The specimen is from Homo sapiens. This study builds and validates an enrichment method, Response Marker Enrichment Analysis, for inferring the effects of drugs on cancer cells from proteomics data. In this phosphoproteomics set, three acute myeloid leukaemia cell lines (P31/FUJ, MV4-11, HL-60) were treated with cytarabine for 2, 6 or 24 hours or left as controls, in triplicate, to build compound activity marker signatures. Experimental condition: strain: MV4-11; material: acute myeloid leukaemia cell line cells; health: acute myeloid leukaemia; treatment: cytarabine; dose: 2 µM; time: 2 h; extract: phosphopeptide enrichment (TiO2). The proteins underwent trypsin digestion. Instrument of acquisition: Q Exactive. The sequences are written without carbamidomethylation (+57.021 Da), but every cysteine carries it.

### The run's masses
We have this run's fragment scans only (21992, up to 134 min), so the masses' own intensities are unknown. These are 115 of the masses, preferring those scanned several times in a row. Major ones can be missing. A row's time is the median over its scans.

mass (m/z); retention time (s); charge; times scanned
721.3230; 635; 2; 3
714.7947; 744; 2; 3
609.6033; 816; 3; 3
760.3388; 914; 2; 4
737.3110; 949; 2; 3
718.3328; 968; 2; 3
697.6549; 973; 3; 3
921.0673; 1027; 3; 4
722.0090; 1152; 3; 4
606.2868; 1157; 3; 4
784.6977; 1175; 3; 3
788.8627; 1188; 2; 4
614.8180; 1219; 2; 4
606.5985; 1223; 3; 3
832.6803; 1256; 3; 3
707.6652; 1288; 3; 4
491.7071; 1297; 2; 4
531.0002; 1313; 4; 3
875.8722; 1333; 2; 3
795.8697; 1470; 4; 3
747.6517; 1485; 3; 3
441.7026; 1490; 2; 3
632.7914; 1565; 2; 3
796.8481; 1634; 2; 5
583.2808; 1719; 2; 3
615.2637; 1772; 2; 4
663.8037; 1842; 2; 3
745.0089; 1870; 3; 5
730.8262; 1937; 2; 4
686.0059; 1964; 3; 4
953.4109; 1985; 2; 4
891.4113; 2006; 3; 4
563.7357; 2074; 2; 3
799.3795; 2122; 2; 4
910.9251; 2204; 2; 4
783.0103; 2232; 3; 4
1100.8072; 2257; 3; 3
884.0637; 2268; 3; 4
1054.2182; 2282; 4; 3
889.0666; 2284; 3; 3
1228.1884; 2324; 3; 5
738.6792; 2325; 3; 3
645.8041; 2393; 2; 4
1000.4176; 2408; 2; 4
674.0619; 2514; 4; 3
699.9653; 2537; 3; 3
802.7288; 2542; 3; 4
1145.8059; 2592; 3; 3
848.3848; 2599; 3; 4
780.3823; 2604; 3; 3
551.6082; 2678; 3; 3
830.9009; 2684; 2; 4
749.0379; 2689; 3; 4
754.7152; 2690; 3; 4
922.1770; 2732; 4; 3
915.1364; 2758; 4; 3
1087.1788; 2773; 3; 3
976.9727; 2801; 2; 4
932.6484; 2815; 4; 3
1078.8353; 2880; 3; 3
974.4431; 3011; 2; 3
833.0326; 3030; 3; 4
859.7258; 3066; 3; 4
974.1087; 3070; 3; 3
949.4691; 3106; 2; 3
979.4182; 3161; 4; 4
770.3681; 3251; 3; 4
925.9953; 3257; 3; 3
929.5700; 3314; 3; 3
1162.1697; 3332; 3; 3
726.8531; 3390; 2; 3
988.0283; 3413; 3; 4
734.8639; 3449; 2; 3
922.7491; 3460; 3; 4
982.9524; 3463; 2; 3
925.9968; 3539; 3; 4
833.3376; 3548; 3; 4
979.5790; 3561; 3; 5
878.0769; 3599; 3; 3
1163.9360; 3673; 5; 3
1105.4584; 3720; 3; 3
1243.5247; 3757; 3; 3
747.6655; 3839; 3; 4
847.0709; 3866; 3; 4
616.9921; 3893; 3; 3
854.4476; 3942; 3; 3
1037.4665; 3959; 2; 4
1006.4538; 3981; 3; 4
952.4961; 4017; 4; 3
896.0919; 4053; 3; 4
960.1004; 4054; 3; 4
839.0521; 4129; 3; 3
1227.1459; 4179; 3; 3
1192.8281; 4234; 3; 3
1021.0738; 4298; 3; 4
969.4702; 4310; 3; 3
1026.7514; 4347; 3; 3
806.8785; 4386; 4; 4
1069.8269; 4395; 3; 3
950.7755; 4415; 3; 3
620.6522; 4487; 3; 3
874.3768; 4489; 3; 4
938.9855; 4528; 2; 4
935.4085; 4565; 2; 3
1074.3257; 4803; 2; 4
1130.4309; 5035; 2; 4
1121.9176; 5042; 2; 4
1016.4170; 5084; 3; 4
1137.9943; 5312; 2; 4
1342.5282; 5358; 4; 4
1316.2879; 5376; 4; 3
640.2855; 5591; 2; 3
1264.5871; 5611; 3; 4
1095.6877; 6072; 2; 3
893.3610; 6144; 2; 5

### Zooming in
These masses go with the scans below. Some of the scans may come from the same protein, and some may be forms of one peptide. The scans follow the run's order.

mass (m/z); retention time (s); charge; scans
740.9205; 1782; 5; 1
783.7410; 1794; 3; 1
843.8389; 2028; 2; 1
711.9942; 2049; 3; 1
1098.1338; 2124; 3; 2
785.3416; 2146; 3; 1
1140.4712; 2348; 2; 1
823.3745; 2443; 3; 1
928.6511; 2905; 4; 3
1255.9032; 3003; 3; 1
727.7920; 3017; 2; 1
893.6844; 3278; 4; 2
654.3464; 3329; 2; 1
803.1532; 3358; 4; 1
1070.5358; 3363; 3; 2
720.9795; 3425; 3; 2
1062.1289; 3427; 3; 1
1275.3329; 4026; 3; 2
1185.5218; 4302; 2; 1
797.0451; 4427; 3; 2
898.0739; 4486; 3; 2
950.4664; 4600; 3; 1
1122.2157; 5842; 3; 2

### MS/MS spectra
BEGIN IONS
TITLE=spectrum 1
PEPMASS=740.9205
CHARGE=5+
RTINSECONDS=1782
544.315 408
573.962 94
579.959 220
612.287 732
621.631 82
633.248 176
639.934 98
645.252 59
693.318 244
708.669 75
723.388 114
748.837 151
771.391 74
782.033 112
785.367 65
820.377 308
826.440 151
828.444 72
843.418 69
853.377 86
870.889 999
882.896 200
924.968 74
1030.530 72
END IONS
Identified fragments:
mz,ion
723.39,y6+
693.32,y13++
870.89,y16++ +PEE
820.38,b15++
748.84,y14-H2O++
771.39,b15-H3PO4++
Best hit: KS[Phospho]SFNVSDVARPEAAGS[Phospho]PPEEGGCTEGTPAKDHR
Reliability: 15%
Could also be: KSS[Phospho]FNVSDVARPEAAGS[Phospho]PPEEGGCTEGTPAKDHR (15%); KSSFNVS[Phospho]DVARPEAAGS[Phospho]PPEEGGCTEGTPAKDHR (15%); anything else (55%)
Same sequence; the site is what is uncertain.

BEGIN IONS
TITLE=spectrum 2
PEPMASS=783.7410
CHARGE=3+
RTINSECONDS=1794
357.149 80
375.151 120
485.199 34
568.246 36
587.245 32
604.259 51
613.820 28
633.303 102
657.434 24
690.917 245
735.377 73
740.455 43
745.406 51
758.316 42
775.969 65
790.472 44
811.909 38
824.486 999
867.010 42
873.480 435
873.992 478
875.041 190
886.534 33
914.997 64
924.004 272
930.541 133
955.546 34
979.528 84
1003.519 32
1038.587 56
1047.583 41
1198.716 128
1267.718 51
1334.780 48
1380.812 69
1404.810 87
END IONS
Identified fragments:
mz,ion
657.43,y6+
886.53,y8+ +TQ
1198.72,y11+ +PSK
873.48,y16++
924.00,y17++ +T
375.15,b4+
604.26,b6+ +QT
1380.81,y13-H3PO4+
690.92,y13-H3PO4++
775.97,y15-H3PO4++
824.49,y16-H3PO4++
915.00,y17-H2O++
979.53,y18-NH3++
485.20,b5-H2O+
Best hit: GTDTQTPAVLS[Phospho]PSKTQATLKPK
Reliability: 90%
Could also be: none

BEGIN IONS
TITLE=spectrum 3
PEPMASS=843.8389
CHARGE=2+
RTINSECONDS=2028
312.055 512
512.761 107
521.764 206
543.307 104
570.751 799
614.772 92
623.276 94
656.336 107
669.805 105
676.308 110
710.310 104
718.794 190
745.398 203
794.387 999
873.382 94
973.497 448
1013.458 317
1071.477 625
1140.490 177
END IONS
Identified fragments:
mz,ion
623.28,y5+
710.31,y6+ +S
873.38,y7+ +Y
1071.48,y9+ +PT
718.79,y12++ +PTS[Phospho]
973.50,y9-H3PO4+
1140.49,y10-H3PO4+
570.75,y10-H3PO4++
669.81,y12-H3PO4++
Best hit: YSPTS[Phospho]PTYSPTT[Phospho]PK
Reliability: 40%
Could also be: YSPTS[Phospho]PTYS[Phospho]PTTPK (35%); YSPTS[Phospho]PTYSPT[Phospho]TPK (10%)
Same sequence; the site is what is uncertain.

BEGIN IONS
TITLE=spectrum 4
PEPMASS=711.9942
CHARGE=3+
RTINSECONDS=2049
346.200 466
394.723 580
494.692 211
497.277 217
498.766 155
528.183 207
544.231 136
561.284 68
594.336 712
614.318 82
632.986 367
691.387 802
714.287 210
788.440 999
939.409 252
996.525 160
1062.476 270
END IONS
Identified fragments:
mz,ion
497.28,y4+
594.34,y5+ +P
691.39,y6+ +P
346.20,y6++
788.44,y7+ +P
394.72,y7++
996.53,y10-NH3+
498.77,y10-NH3++
Best hit: DYEPPSPS[Phospho]PAPGAPPPPPQR
Reliability: 30%
Could also be: DYEPPS[Phospho]PSPAPGAPPPPPQR (25%); anything else (45%)
Same sequence; the site is what is uncertain.

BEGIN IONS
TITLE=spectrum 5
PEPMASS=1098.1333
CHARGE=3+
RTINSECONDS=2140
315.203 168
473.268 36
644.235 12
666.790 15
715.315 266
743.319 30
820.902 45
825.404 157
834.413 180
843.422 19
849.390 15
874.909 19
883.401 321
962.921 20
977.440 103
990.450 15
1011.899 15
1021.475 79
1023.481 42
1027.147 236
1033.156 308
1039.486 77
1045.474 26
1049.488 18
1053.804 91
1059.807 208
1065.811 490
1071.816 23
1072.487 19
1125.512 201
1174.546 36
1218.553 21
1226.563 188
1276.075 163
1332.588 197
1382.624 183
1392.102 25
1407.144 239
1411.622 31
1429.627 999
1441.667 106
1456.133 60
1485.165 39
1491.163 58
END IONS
Identified fragments:
mz,ion
315.20,y3+ +PAK
473.27,y5+ +GT
977.44,y10+
1332.59,y13+ +PEE
666.79,y13++
1429.63,y14+ +P
715.32,y14++
644.24,b5+
743.32,b6+ +V
1411.62,y14-H2O+
849.39,y18-H3PO4++
1125.51,y23-H3PO4++
1226.56,y25-H3PO4++
1276.08,y26-H3PO4++
883.40,b17-H3PO4++
Best hit: KS[Phospho]SFNVSDVARPEAAGS[Phospho]PPEEGGCTEGTPAK
Reliability: 40%
Could also be: KSS[Phospho]FNVSDVARPEAAGS[Phospho]PPEEGGCTEGTPAK (35%); KS[Phospho]SFNVS[Phospho]DVARPEAAGSPPEEGGCTEGTPAK (5%); KSS[Phospho]FNVS[Phospho]DVARPEAAGSPPEEGGCTEGTPAK (5%); anything else (15%)
Same sequence; the site is what is uncertain.

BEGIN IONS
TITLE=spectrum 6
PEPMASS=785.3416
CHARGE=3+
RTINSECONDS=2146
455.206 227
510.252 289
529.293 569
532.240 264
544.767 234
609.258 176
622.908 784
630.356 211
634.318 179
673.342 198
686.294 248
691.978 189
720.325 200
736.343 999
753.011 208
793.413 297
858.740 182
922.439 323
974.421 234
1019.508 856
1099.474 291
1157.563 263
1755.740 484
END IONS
Identified fragments:
mz,ion
529.29,y5+
630.36,y6+ +T
793.41,y7+ +Y
922.44,y8+ +E
1019.51,y9+ +P
510.25,y9++
544.77,y10-H3PO4++
532.24,b5-H2O+
Best hit: YTPTSPSYSPSS[Phospho]PEYTPTSPK
Reliability: 45%
Could also be: YTPTS[Phospho]PSYSPSSPEYTPTSPK (20%); YT[Phospho]PTSPSYSPSSPEYTPTSPK (10%); anything else (25%)
Same sequence; the site is what is uncertain.

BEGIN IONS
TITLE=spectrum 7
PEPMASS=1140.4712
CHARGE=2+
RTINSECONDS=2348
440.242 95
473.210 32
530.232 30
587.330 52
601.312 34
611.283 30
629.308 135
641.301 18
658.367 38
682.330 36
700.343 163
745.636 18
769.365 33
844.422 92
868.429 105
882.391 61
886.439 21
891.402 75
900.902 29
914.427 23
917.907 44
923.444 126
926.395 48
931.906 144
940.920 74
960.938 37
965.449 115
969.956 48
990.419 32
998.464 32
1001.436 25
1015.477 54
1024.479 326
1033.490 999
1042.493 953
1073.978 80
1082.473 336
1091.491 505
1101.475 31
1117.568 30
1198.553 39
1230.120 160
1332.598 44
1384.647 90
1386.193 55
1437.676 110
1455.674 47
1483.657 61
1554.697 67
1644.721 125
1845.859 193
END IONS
Identified fragments:
mz,ion
587.33,y5+
658.37,y6+ +A
844.42,y8+ +GE
473.21,b4+
530.23,b5+ +G
629.31,b6+ +V
700.34,b7+ +A
886.44,b9+ +SV
1015.48,b10+ +E
611.28,b6-H2O+
682.33,b7-H2O+
769.37,b8-H2O+
868.43,b9-H2O+
601.31,a6+
1091.49,precursor-H3PO4++
Best hit: HTFSGVASVES[Phospho]SS[Phospho]GEAFHVGK
Reliability: 35%
Could also be: HTFSGVASVES[Phospho]S[Phospho]SGEAFHVGK (35%); HTFSGVASVESS[Phospho]S[Phospho]GEAFHVGK (20%)
Same sequence; the site is what is uncertain.

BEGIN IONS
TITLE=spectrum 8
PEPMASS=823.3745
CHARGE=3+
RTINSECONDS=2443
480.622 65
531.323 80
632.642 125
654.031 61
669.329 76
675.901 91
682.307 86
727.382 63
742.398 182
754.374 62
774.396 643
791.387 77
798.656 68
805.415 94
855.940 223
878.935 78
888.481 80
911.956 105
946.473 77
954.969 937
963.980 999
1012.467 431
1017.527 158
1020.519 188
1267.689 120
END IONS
Identified fragments:
mz,ion
531.32,y4+
888.48,y7+ +DLE
1017.53,y8+ +E
1267.69,y10+ +HI
727.38,y12++ +VS
669.33,y11-NH3++
805.42,y14-H3PO4++
855.94,y15-H3PO4++
963.98,y17-H3PO4++
1020.52,y18-H3PO4++
Best hit: GSDALSETSS[Phospho]VSHIEDLEKVER
Reliability: 45%
Could also be: GSDALSETS[Phospho]SVSHIEDLEKVER (30%); GSDALSETSSVS[Phospho]HIEDLEKVER (10%); anything else (15%)
Same sequence; the site is what is uncertain.

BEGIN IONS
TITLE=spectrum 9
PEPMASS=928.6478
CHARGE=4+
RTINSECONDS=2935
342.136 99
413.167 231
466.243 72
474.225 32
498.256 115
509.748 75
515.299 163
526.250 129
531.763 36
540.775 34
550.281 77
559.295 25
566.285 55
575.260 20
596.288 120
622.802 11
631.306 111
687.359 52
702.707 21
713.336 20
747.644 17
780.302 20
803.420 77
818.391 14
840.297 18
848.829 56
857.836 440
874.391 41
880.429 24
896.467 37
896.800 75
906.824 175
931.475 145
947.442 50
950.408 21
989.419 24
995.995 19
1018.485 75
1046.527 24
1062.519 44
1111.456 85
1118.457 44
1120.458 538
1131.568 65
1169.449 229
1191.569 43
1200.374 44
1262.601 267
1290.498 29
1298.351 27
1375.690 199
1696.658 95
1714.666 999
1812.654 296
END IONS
Identified fragments:
mz,ion
515.30,y4+
874.39,y7+ +EDD
989.42,y8+ +D
1118.46,y9+ +E
1290.50,y11+ +GD
1812.65,y15+
906.82,y15++
1169.45,y20++
550.28,b5+
803.42,b8+ +PGV
931.48,b9+ +Q
466.24,b9++
1062.52,b10+ +M
531.76,b10++
631.31,b12++ +QA
1714.67,y15-H3PO4+
857.84,y15-H3PO4++
1120.46,y20-H3PO4++
622.80,b12-NH3++
1696.66,b31-NH3++
413.17,int. PEDA
526.25,int. PEDAI
559.30,int. PHAPGV
Best hit: MLPHAPGVQMQAIPEDAIPEES[Phospho]GDEDEDDPDKR
Reliability: 90%
Could also be: none

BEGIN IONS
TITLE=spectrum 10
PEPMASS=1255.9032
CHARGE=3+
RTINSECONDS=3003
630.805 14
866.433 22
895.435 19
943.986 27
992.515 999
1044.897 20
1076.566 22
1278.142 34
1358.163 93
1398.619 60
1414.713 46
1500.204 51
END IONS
Identified fragments:
mz,ion
866.43,y7+
1076.57,y9+ +PI
943.99,y16++
992.52,y17++ +P
1500.20,b27-H3PO4++
Best hit: ITS[Phospho]VSTGNLCTEEQT[Phospho]PPPRPEAYPIPTQTYTR picked at isotope +1
Reliability: 10%
Could also be: ITSVS[Phospho]TGNLCTEEQT[Phospho]PPPRPEAYPIPTQTYTR picked at isotope +1 (10%); IT[Phospho]SVSTGNLCTEEQT[Phospho]PPPRPEAYPIPTQTYTR picked at isotope +1 (5%); anything else (75%)
Same sequence; the site is what is uncertain.

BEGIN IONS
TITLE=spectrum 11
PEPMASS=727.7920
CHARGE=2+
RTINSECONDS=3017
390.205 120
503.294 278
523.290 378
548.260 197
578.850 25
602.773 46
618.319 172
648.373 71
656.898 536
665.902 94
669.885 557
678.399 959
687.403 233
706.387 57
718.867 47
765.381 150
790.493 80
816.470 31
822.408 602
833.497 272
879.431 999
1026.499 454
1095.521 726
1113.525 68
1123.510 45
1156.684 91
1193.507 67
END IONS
Identified fragments:
mz,ion
390.21,y3+ +TNR
503.29,y4+ +L
618.32,y5+ +D
765.38,y6+ +F
822.41,y7+ +G
879.43,y8+ +G
1026.50,y9+ +F
1193.51,y10+ +S[Phospho]
1095.52,y10-H3PO4+
548.26,y10-H3PO4++
Best hit: TCS[Phospho]FGGFDLTNR
Reliability: 95%
Could also be: none

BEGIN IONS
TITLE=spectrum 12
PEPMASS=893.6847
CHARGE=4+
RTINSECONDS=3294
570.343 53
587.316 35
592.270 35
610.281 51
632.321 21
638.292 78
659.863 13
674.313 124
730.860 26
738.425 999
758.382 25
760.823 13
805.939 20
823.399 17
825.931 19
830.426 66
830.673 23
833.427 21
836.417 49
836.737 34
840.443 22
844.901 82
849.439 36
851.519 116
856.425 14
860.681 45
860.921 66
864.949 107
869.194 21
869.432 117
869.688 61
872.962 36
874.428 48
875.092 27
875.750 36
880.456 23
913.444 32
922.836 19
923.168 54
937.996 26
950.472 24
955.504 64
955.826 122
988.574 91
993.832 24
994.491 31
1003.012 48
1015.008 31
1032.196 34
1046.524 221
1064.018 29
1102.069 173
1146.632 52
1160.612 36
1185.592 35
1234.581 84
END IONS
Identified fragments:
mz,ion
570.34,y6+
738.43,y8+ +PA
851.52,y9+ +L
988.57,y10+ +H
1146.63,y12+ +SA
659.86,y14++ +TA
872.96,y18++
1003.01,y20++ +ME
1102.07,y22++ +PT
833.43,y24+++ +KS[Phospho]
955.50,y27+++ +PLR
993.83,y28+++ +D
994.49,y20-NH3++
610.28,b6-H3PO4+
869.19,precursor-H3PO4++++
Best hit: SS[Phospho]PQLDPLRKS[Phospho]PTMEQAVQTASAHLPAPAAVGR
Reliability: 45%
Could also be: S[Phospho]SPQLDPLRKS[Phospho]PTMEQAVQTASAHLPAPAAVGR (35%); anything else (20%)
Same sequence; the site is what is uncertain.

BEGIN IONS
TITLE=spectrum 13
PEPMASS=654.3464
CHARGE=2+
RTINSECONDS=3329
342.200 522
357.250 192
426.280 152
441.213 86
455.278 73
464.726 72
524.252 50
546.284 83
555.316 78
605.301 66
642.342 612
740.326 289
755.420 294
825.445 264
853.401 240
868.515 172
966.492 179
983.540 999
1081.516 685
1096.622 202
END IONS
Identified fragments:
mz,ion
357.25,y3+ +PIK
524.25,y4+ +S[Phospho]
740.33,y6+ +SE
853.40,y7+ +I
966.49,y8+ +L
1081.52,y9+ +D
342.20,b3+ +ILD
455.28,b4+ +L
555.32,y5-H3PO4+
642.34,y6-H3PO4+
755.42,y7-H3PO4+
868.52,y8-H3PO4+
983.54,y9-H3PO4+
1096.62,y10-H3PO4+
Best hit: ILDLISES[Phospho]PIK
Reliability: 99%
Could also be: none

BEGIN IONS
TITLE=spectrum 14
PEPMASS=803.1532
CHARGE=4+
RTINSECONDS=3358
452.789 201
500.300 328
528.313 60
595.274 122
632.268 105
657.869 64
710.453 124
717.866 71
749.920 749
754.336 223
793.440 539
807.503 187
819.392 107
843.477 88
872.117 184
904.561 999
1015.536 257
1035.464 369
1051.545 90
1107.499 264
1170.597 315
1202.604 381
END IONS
Identified fragments:
mz,ion
710.45,y6+
807.50,y7+ +P
904.56,y8+ +P
452.79,y8++
657.87,y12++
749.92,y14++ +PS
793.44,y15++ +S
1015.54,y19++
528.31,b5+
1170.60,y23-H3PO4++
Best hit: LFAPVPFPS[Phospho]GSTEDVSPSGPQQPPPLPQKK
Reliability: 40%
Could also be: LFAPVPFPSGS[Phospho]TEDVSPSGPQQPPPLPQKK (30%); LFAPVPFPSGST[Phospho]EDVSPSGPQQPPPLPQKK (10%); anything else (20%)
Same sequence; the site is what is uncertain.

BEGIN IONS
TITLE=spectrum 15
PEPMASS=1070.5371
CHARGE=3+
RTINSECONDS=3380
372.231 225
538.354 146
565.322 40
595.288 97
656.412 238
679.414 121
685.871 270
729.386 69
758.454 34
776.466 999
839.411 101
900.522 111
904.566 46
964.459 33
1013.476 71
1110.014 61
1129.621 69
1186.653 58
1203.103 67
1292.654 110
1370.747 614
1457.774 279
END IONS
Identified fragments:
mz,ion
372.23,y3+ +PQK
679.41,y6+ +PPL
776.47,y7+ +P
1129.62,y10+ +PQQ
565.32,y10++
1186.65,y11+ +G
1370.75,y13+ +PS
685.87,y13++
1457.77,y14+ +S
729.39,y14++
656.41,b6+
900.52,b8+ +PF
Best hit: KLFAPVPFPS[Phospho]GSTEDVSPSGPQQPPPLPQK
Reliability: 35%
Could also be: KLFAPVPFPSGS[Phospho]TEDVSPSGPQQPPPLPQK (30%); KLFAPVPFPSGST[Phospho]EDVSPSGPQQPPPLPQK (20%); anything else (15%)
Same sequence; the site is what is uncertain.

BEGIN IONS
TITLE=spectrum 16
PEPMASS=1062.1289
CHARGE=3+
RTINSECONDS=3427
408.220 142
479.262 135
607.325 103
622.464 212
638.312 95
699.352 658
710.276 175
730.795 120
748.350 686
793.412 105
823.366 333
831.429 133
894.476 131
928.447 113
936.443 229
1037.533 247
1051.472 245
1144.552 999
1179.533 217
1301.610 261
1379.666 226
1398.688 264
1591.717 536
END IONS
Identified fragments:
mz,ion
408.22,y3+ +FNK
479.26,y4+ +A
607.33,y5+ +Q
793.41,y7+ +SV
1037.53,y9+ +PF
1301.61,y11+ +PS[Phospho]
748.35,y13++ +PP
710.28,b6+
823.37,b7+ +L
936.44,b8+ +L
1051.47,b9+ +D
1179.53,b10+ +Q
730.80,b12++ +NS[Phospho]
699.35,y13-H3PO4++
1591.72,b14-H3PO4+
Best hit: HEDEQALLDQNS[Phospho]QTPPPS[Phospho]PFSVQAFNK
Reliability: 65%
Could also be: HEDEQALLDQNSQT[Phospho]PPPS[Phospho]PFSVQAFNK (30%)
Same sequence; the site is what is uncertain.

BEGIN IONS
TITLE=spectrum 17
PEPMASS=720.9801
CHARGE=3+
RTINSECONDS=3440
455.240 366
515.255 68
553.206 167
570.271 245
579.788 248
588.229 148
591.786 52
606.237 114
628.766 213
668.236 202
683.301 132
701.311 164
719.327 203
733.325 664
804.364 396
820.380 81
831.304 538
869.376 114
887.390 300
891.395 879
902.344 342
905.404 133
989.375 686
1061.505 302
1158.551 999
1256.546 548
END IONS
Identified fragments:
mz,ion
553.21,y4+
668.24,y5+ +D
831.30,y6+ +Y
902.34,y7+ +A
989.38,y8+ +S
1256.55,y11+ +PGL
628.77,y11++
606.24,b7+
719.33,b8+ +I
905.40,b9+ +W
455.24,y4-H3PO4+
570.27,y5-H3PO4+
733.33,y6-H3PO4+
804.36,y7-H3PO4+
891.40,y8-H3PO4+
1061.51,y10-H3PO4+
1158.55,y11-H3PO4+
579.79,y11-H3PO4++
588.23,b7-H2O+
701.31,b8-H2O+
887.39,b9-H2O+
Best hit: SSATSGDIWPGLSAYDNS[Phospho]PR
Reliability: 90%
Could also be: none

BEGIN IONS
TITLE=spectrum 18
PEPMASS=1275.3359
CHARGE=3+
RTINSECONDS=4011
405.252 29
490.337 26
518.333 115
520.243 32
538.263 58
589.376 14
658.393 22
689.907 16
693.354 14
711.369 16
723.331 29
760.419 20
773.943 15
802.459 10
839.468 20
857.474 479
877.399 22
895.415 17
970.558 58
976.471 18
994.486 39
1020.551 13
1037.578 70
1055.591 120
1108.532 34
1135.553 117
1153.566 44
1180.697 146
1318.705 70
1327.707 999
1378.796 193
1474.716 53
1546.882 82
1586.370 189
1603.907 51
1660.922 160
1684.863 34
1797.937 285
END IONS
Identified fragments:
mz,ion
802.46,y7+
1546.88,y13+
773.94,y13++
1603.91,y14+ +G
658.39,y11-NH3++
Best hit: T[Phospho]SFLHLLHQNSFATGLTATVGVDFRVKTLLVDNK picked at isotope +1
Reliability: 15%
Could also be: TS[Phospho]FLHLLHQNSFATGLTATVGVDFRVKTLLVDNK picked at isotope +1 (15%); TSFLHLLHQNS[Phospho]FATGLTATVGVDFRVKTLLVDNK picked at isotope +1 (10%); TSFLHLLHQNSFAT[Phospho]GLTATVGVDFRVKTLLVDNK picked at isotope +1 (5%); anything else (55%)
Same sequence; the site is what is uncertain.

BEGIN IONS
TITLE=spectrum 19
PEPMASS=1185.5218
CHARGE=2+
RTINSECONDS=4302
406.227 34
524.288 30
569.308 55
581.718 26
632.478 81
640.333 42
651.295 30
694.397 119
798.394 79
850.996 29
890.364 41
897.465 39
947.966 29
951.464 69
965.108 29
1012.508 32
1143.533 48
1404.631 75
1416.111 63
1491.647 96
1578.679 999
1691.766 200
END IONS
Identified fragments:
mz,ion
406.23,y4+
640.33,y6+ +AY
798.39,y8+ +SA
897.47,y9+ +V
1143.53,y11+ +DM
1404.63,y13+ +TC
1491.65,y14+ +S
1578.68,y15+ +S
1691.77,y16+ +I
951.46,y18++ +PL
694.40,b7-H3PO4+
Best hit: VAS[Phospho]MPLISSTCDMVSAAYASTK
Reliability: 90%
Could also be: none

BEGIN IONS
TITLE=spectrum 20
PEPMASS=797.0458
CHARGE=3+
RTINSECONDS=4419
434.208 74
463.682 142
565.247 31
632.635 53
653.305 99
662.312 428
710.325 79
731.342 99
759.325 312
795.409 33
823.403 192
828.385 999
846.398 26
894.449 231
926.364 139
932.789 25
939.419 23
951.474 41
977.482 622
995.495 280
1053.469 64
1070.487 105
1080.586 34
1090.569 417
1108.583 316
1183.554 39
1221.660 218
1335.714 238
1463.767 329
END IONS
Identified fragments:
mz,ion
662.31,y5+
926.36,y7+ +PS[Phospho]
463.68,y7++
653.31,b6+
710.33,b7+ +G
823.40,b8+ +L
894.45,b9+ +A
995.50,b10+ +T
1108.58,b11+ +L
1221.66,b12+ +L
1335.71,b13+ +N
1463.77,b14+ +Q
731.34,y6-H3PO4+
828.39,y7-H3PO4+
1070.49,y9-H3PO4+
977.48,b10-H2O+
1090.57,b11-H2O+
1080.59,a11+
Best hit: [Gln->pyro-Glu]-QGAIYHGLATLLNQPS[Phospho]PMMQR
Reliability: 99%
Could also be: none

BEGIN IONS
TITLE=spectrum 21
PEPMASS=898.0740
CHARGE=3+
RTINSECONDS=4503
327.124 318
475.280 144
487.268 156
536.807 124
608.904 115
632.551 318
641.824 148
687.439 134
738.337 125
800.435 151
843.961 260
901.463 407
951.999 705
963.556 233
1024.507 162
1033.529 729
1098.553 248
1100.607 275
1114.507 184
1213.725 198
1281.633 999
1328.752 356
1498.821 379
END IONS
Identified fragments:
mz,ion
475.28,y4+
687.44,y6+ +LV
963.56,y8+ +EF
1100.61,y9+ +H
1498.82,y13+
800.44,y14++ +T
843.96,y15++ +S
901.46,y16++ +D
952.00,y17++ +T
1033.53,y18++ +Y
1024.51,y18-H2O++
Best hit: DSS[Phospho]QEYTDSTGIDLHEFLVNTLK
Reliability: 45%
Could also be: DS[Phospho]SQEYTDSTGIDLHEFLVNTLK (45%)
Same sequence; the site is what is uncertain.

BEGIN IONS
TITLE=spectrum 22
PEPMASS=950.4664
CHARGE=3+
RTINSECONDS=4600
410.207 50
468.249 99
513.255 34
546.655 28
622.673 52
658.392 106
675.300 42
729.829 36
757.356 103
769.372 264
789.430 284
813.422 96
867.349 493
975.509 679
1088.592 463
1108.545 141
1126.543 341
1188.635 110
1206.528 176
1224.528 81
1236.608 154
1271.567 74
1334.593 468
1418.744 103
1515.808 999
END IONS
Identified fragments:
mz,ion
658.39,y6+
789.43,y7+ +M
975.51,y8+ +W
1088.59,y9+ +L
1418.74,y13+
1515.81,y14+ +P
867.35,b7+
1206.53,b10+ +PLE
1334.59,b11+ +Q
813.42,y15-H2O++
513.26,b4-H3PO4+
769.37,b7-H3PO4+
1108.55,b10-H3PO4+
1236.61,b11-H3PO4+
468.25,int. QPLE
Best hit: TRWS[Phospho]GAQPLEQPSGSVLWMAAEVIR
Reliability: 80%
Could also be: T[Phospho]RWSGAQPLEQPSGSVLWMAAEVIR (5%)
Same sequence; the site is what is uncertain.

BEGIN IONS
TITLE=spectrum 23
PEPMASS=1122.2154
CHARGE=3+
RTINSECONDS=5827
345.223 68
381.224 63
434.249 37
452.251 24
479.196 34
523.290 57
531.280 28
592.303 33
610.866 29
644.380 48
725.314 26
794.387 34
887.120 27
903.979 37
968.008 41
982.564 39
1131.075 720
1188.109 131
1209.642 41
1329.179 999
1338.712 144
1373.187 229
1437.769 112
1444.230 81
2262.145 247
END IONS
Identified fragments:
mz,ion
345.22,y3+ +VAR
531.28,y5+ +AD
644.38,y6+ +L
1209.64,y11+
1338.71,y12+ +E
1437.77,y13+ +V
1131.08,y22++
1329.18,y26++
479.20,b4+
452.25,b5-H3PO4+
523.29,b6-H3PO4+
Best hit: S[Phospho]PLTAASPGELPTEGAGPDVVEDISHLLADVAR
Reliability: 75%
Could also be: SPLT[Phospho]AASPGELPTEGAGPDVVEDISHLLADVAR (10%); anything else (15%)
Same sequence; the site is what is uncertain.

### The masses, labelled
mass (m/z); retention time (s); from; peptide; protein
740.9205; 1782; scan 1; KS[Phospho]SFNVSDVARPEAAGS[Phospho]PPEEGGCTEGTPAKDHR (only a guess); ARHGAP45, if the peptide is right
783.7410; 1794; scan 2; GTDTQTPAVLS[Phospho]PSKTQATLKPK; NOP2
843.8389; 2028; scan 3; YSPTS[Phospho]PTYSPTT[Phospho]PK (site uncertain); POLR2A
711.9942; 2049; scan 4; DYEPPSPS[Phospho]PAPGAPPPPPQR (only a guess); AFDN, if the peptide is right
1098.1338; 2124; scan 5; KS[Phospho]SFNVSDVARPEAAGS[Phospho]PPEEGGCTEGTPAK (site uncertain); ARHGAP45
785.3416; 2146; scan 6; YTPTSPSYSPSS[Phospho]PEYTPTSPK (only a guess); POLR2A, if the peptide is right
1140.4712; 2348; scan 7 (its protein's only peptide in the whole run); HTFSGVASVES[Phospho]SS[Phospho]GEAFHVGK (site uncertain); AHSG of Bos taurus, a contaminant (rests on one peptide)
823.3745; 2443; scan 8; GSDALSETSS[Phospho]VSHIEDLEKVER (site uncertain); PDXDC1
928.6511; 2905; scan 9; MLPHAPGVQMQAIPEDAIPEES[Phospho]GDEDEDDPDKR; HDAC1
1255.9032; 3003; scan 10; ITS[Phospho]VSTGNLCTEEQT[Phospho]PPPRPEAYPIPTQTYTR picked at isotope +1 (only a guess); AFDN, if the peptide is right
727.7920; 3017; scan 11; TCS[Phospho]FGGFDLTNR; SASH1
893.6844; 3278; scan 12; SS[Phospho]PQLDPLRKS[Phospho]PTMEQAVQTASAHLPAPAAVGR (site uncertain); LSM14A
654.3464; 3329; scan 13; ILDLISES[Phospho]PIK; HNRNPK
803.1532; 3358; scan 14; LFAPVPFPS[Phospho]GSTEDVSPSGPQQPPPLPQKK (site uncertain); PRAG1
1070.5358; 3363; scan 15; KLFAPVPFPS[Phospho]GSTEDVSPSGPQQPPPLPQK (site uncertain); PRAG1
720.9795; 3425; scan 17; SSATSGDIWPGLSAYDNS[Phospho]PR; BCLAF1
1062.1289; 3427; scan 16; HEDEQALLDQNS[Phospho]QTPPPS[Phospho]PFSVQAFNK (site uncertain); MYCBP2
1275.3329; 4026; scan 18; T[Phospho]SFLHLLHQNSFATGLTATVGVDFRVKTLLVDNK picked at isotope +1 (only a guess); RAB44, if the peptide is right
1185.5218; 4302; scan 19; VAS[Phospho]MPLISSTCDMVSAAYASTK; PLIN3
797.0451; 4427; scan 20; [Gln->pyro-Glu]-QGAIYHGLATLLNQPS[Phospho]PMMQR; AFDN
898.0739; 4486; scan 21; DSS[Phospho]QEYTDSTGIDLHEFLVNTLK (site uncertain); R3HDM2 (or a close relative)
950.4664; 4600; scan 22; TRWS[Phospho]GAQPLEQPSGSVLWMAAEVIR (site uncertain); ARAF
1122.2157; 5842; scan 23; S[Phospho]PLTAASPGELPTEGAGPDVVEDISHLLADVAR (site uncertain); ARHGAP45

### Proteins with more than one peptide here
- Scans 5 and 23: 2 peptides of Rho GTPase-activating protein 45 (ARHGAP45, Q92619). These scans cover residues 93-125 and 576-606 of its 1136 residues. Scan 1 may belong here too.
- Scans 14 and 15: 2 peptides of Inactive tyrosine-protein kinase PRAG1 (PRAG1, Q86YV5). These scans cover residues 789-819 of its 1406 residues.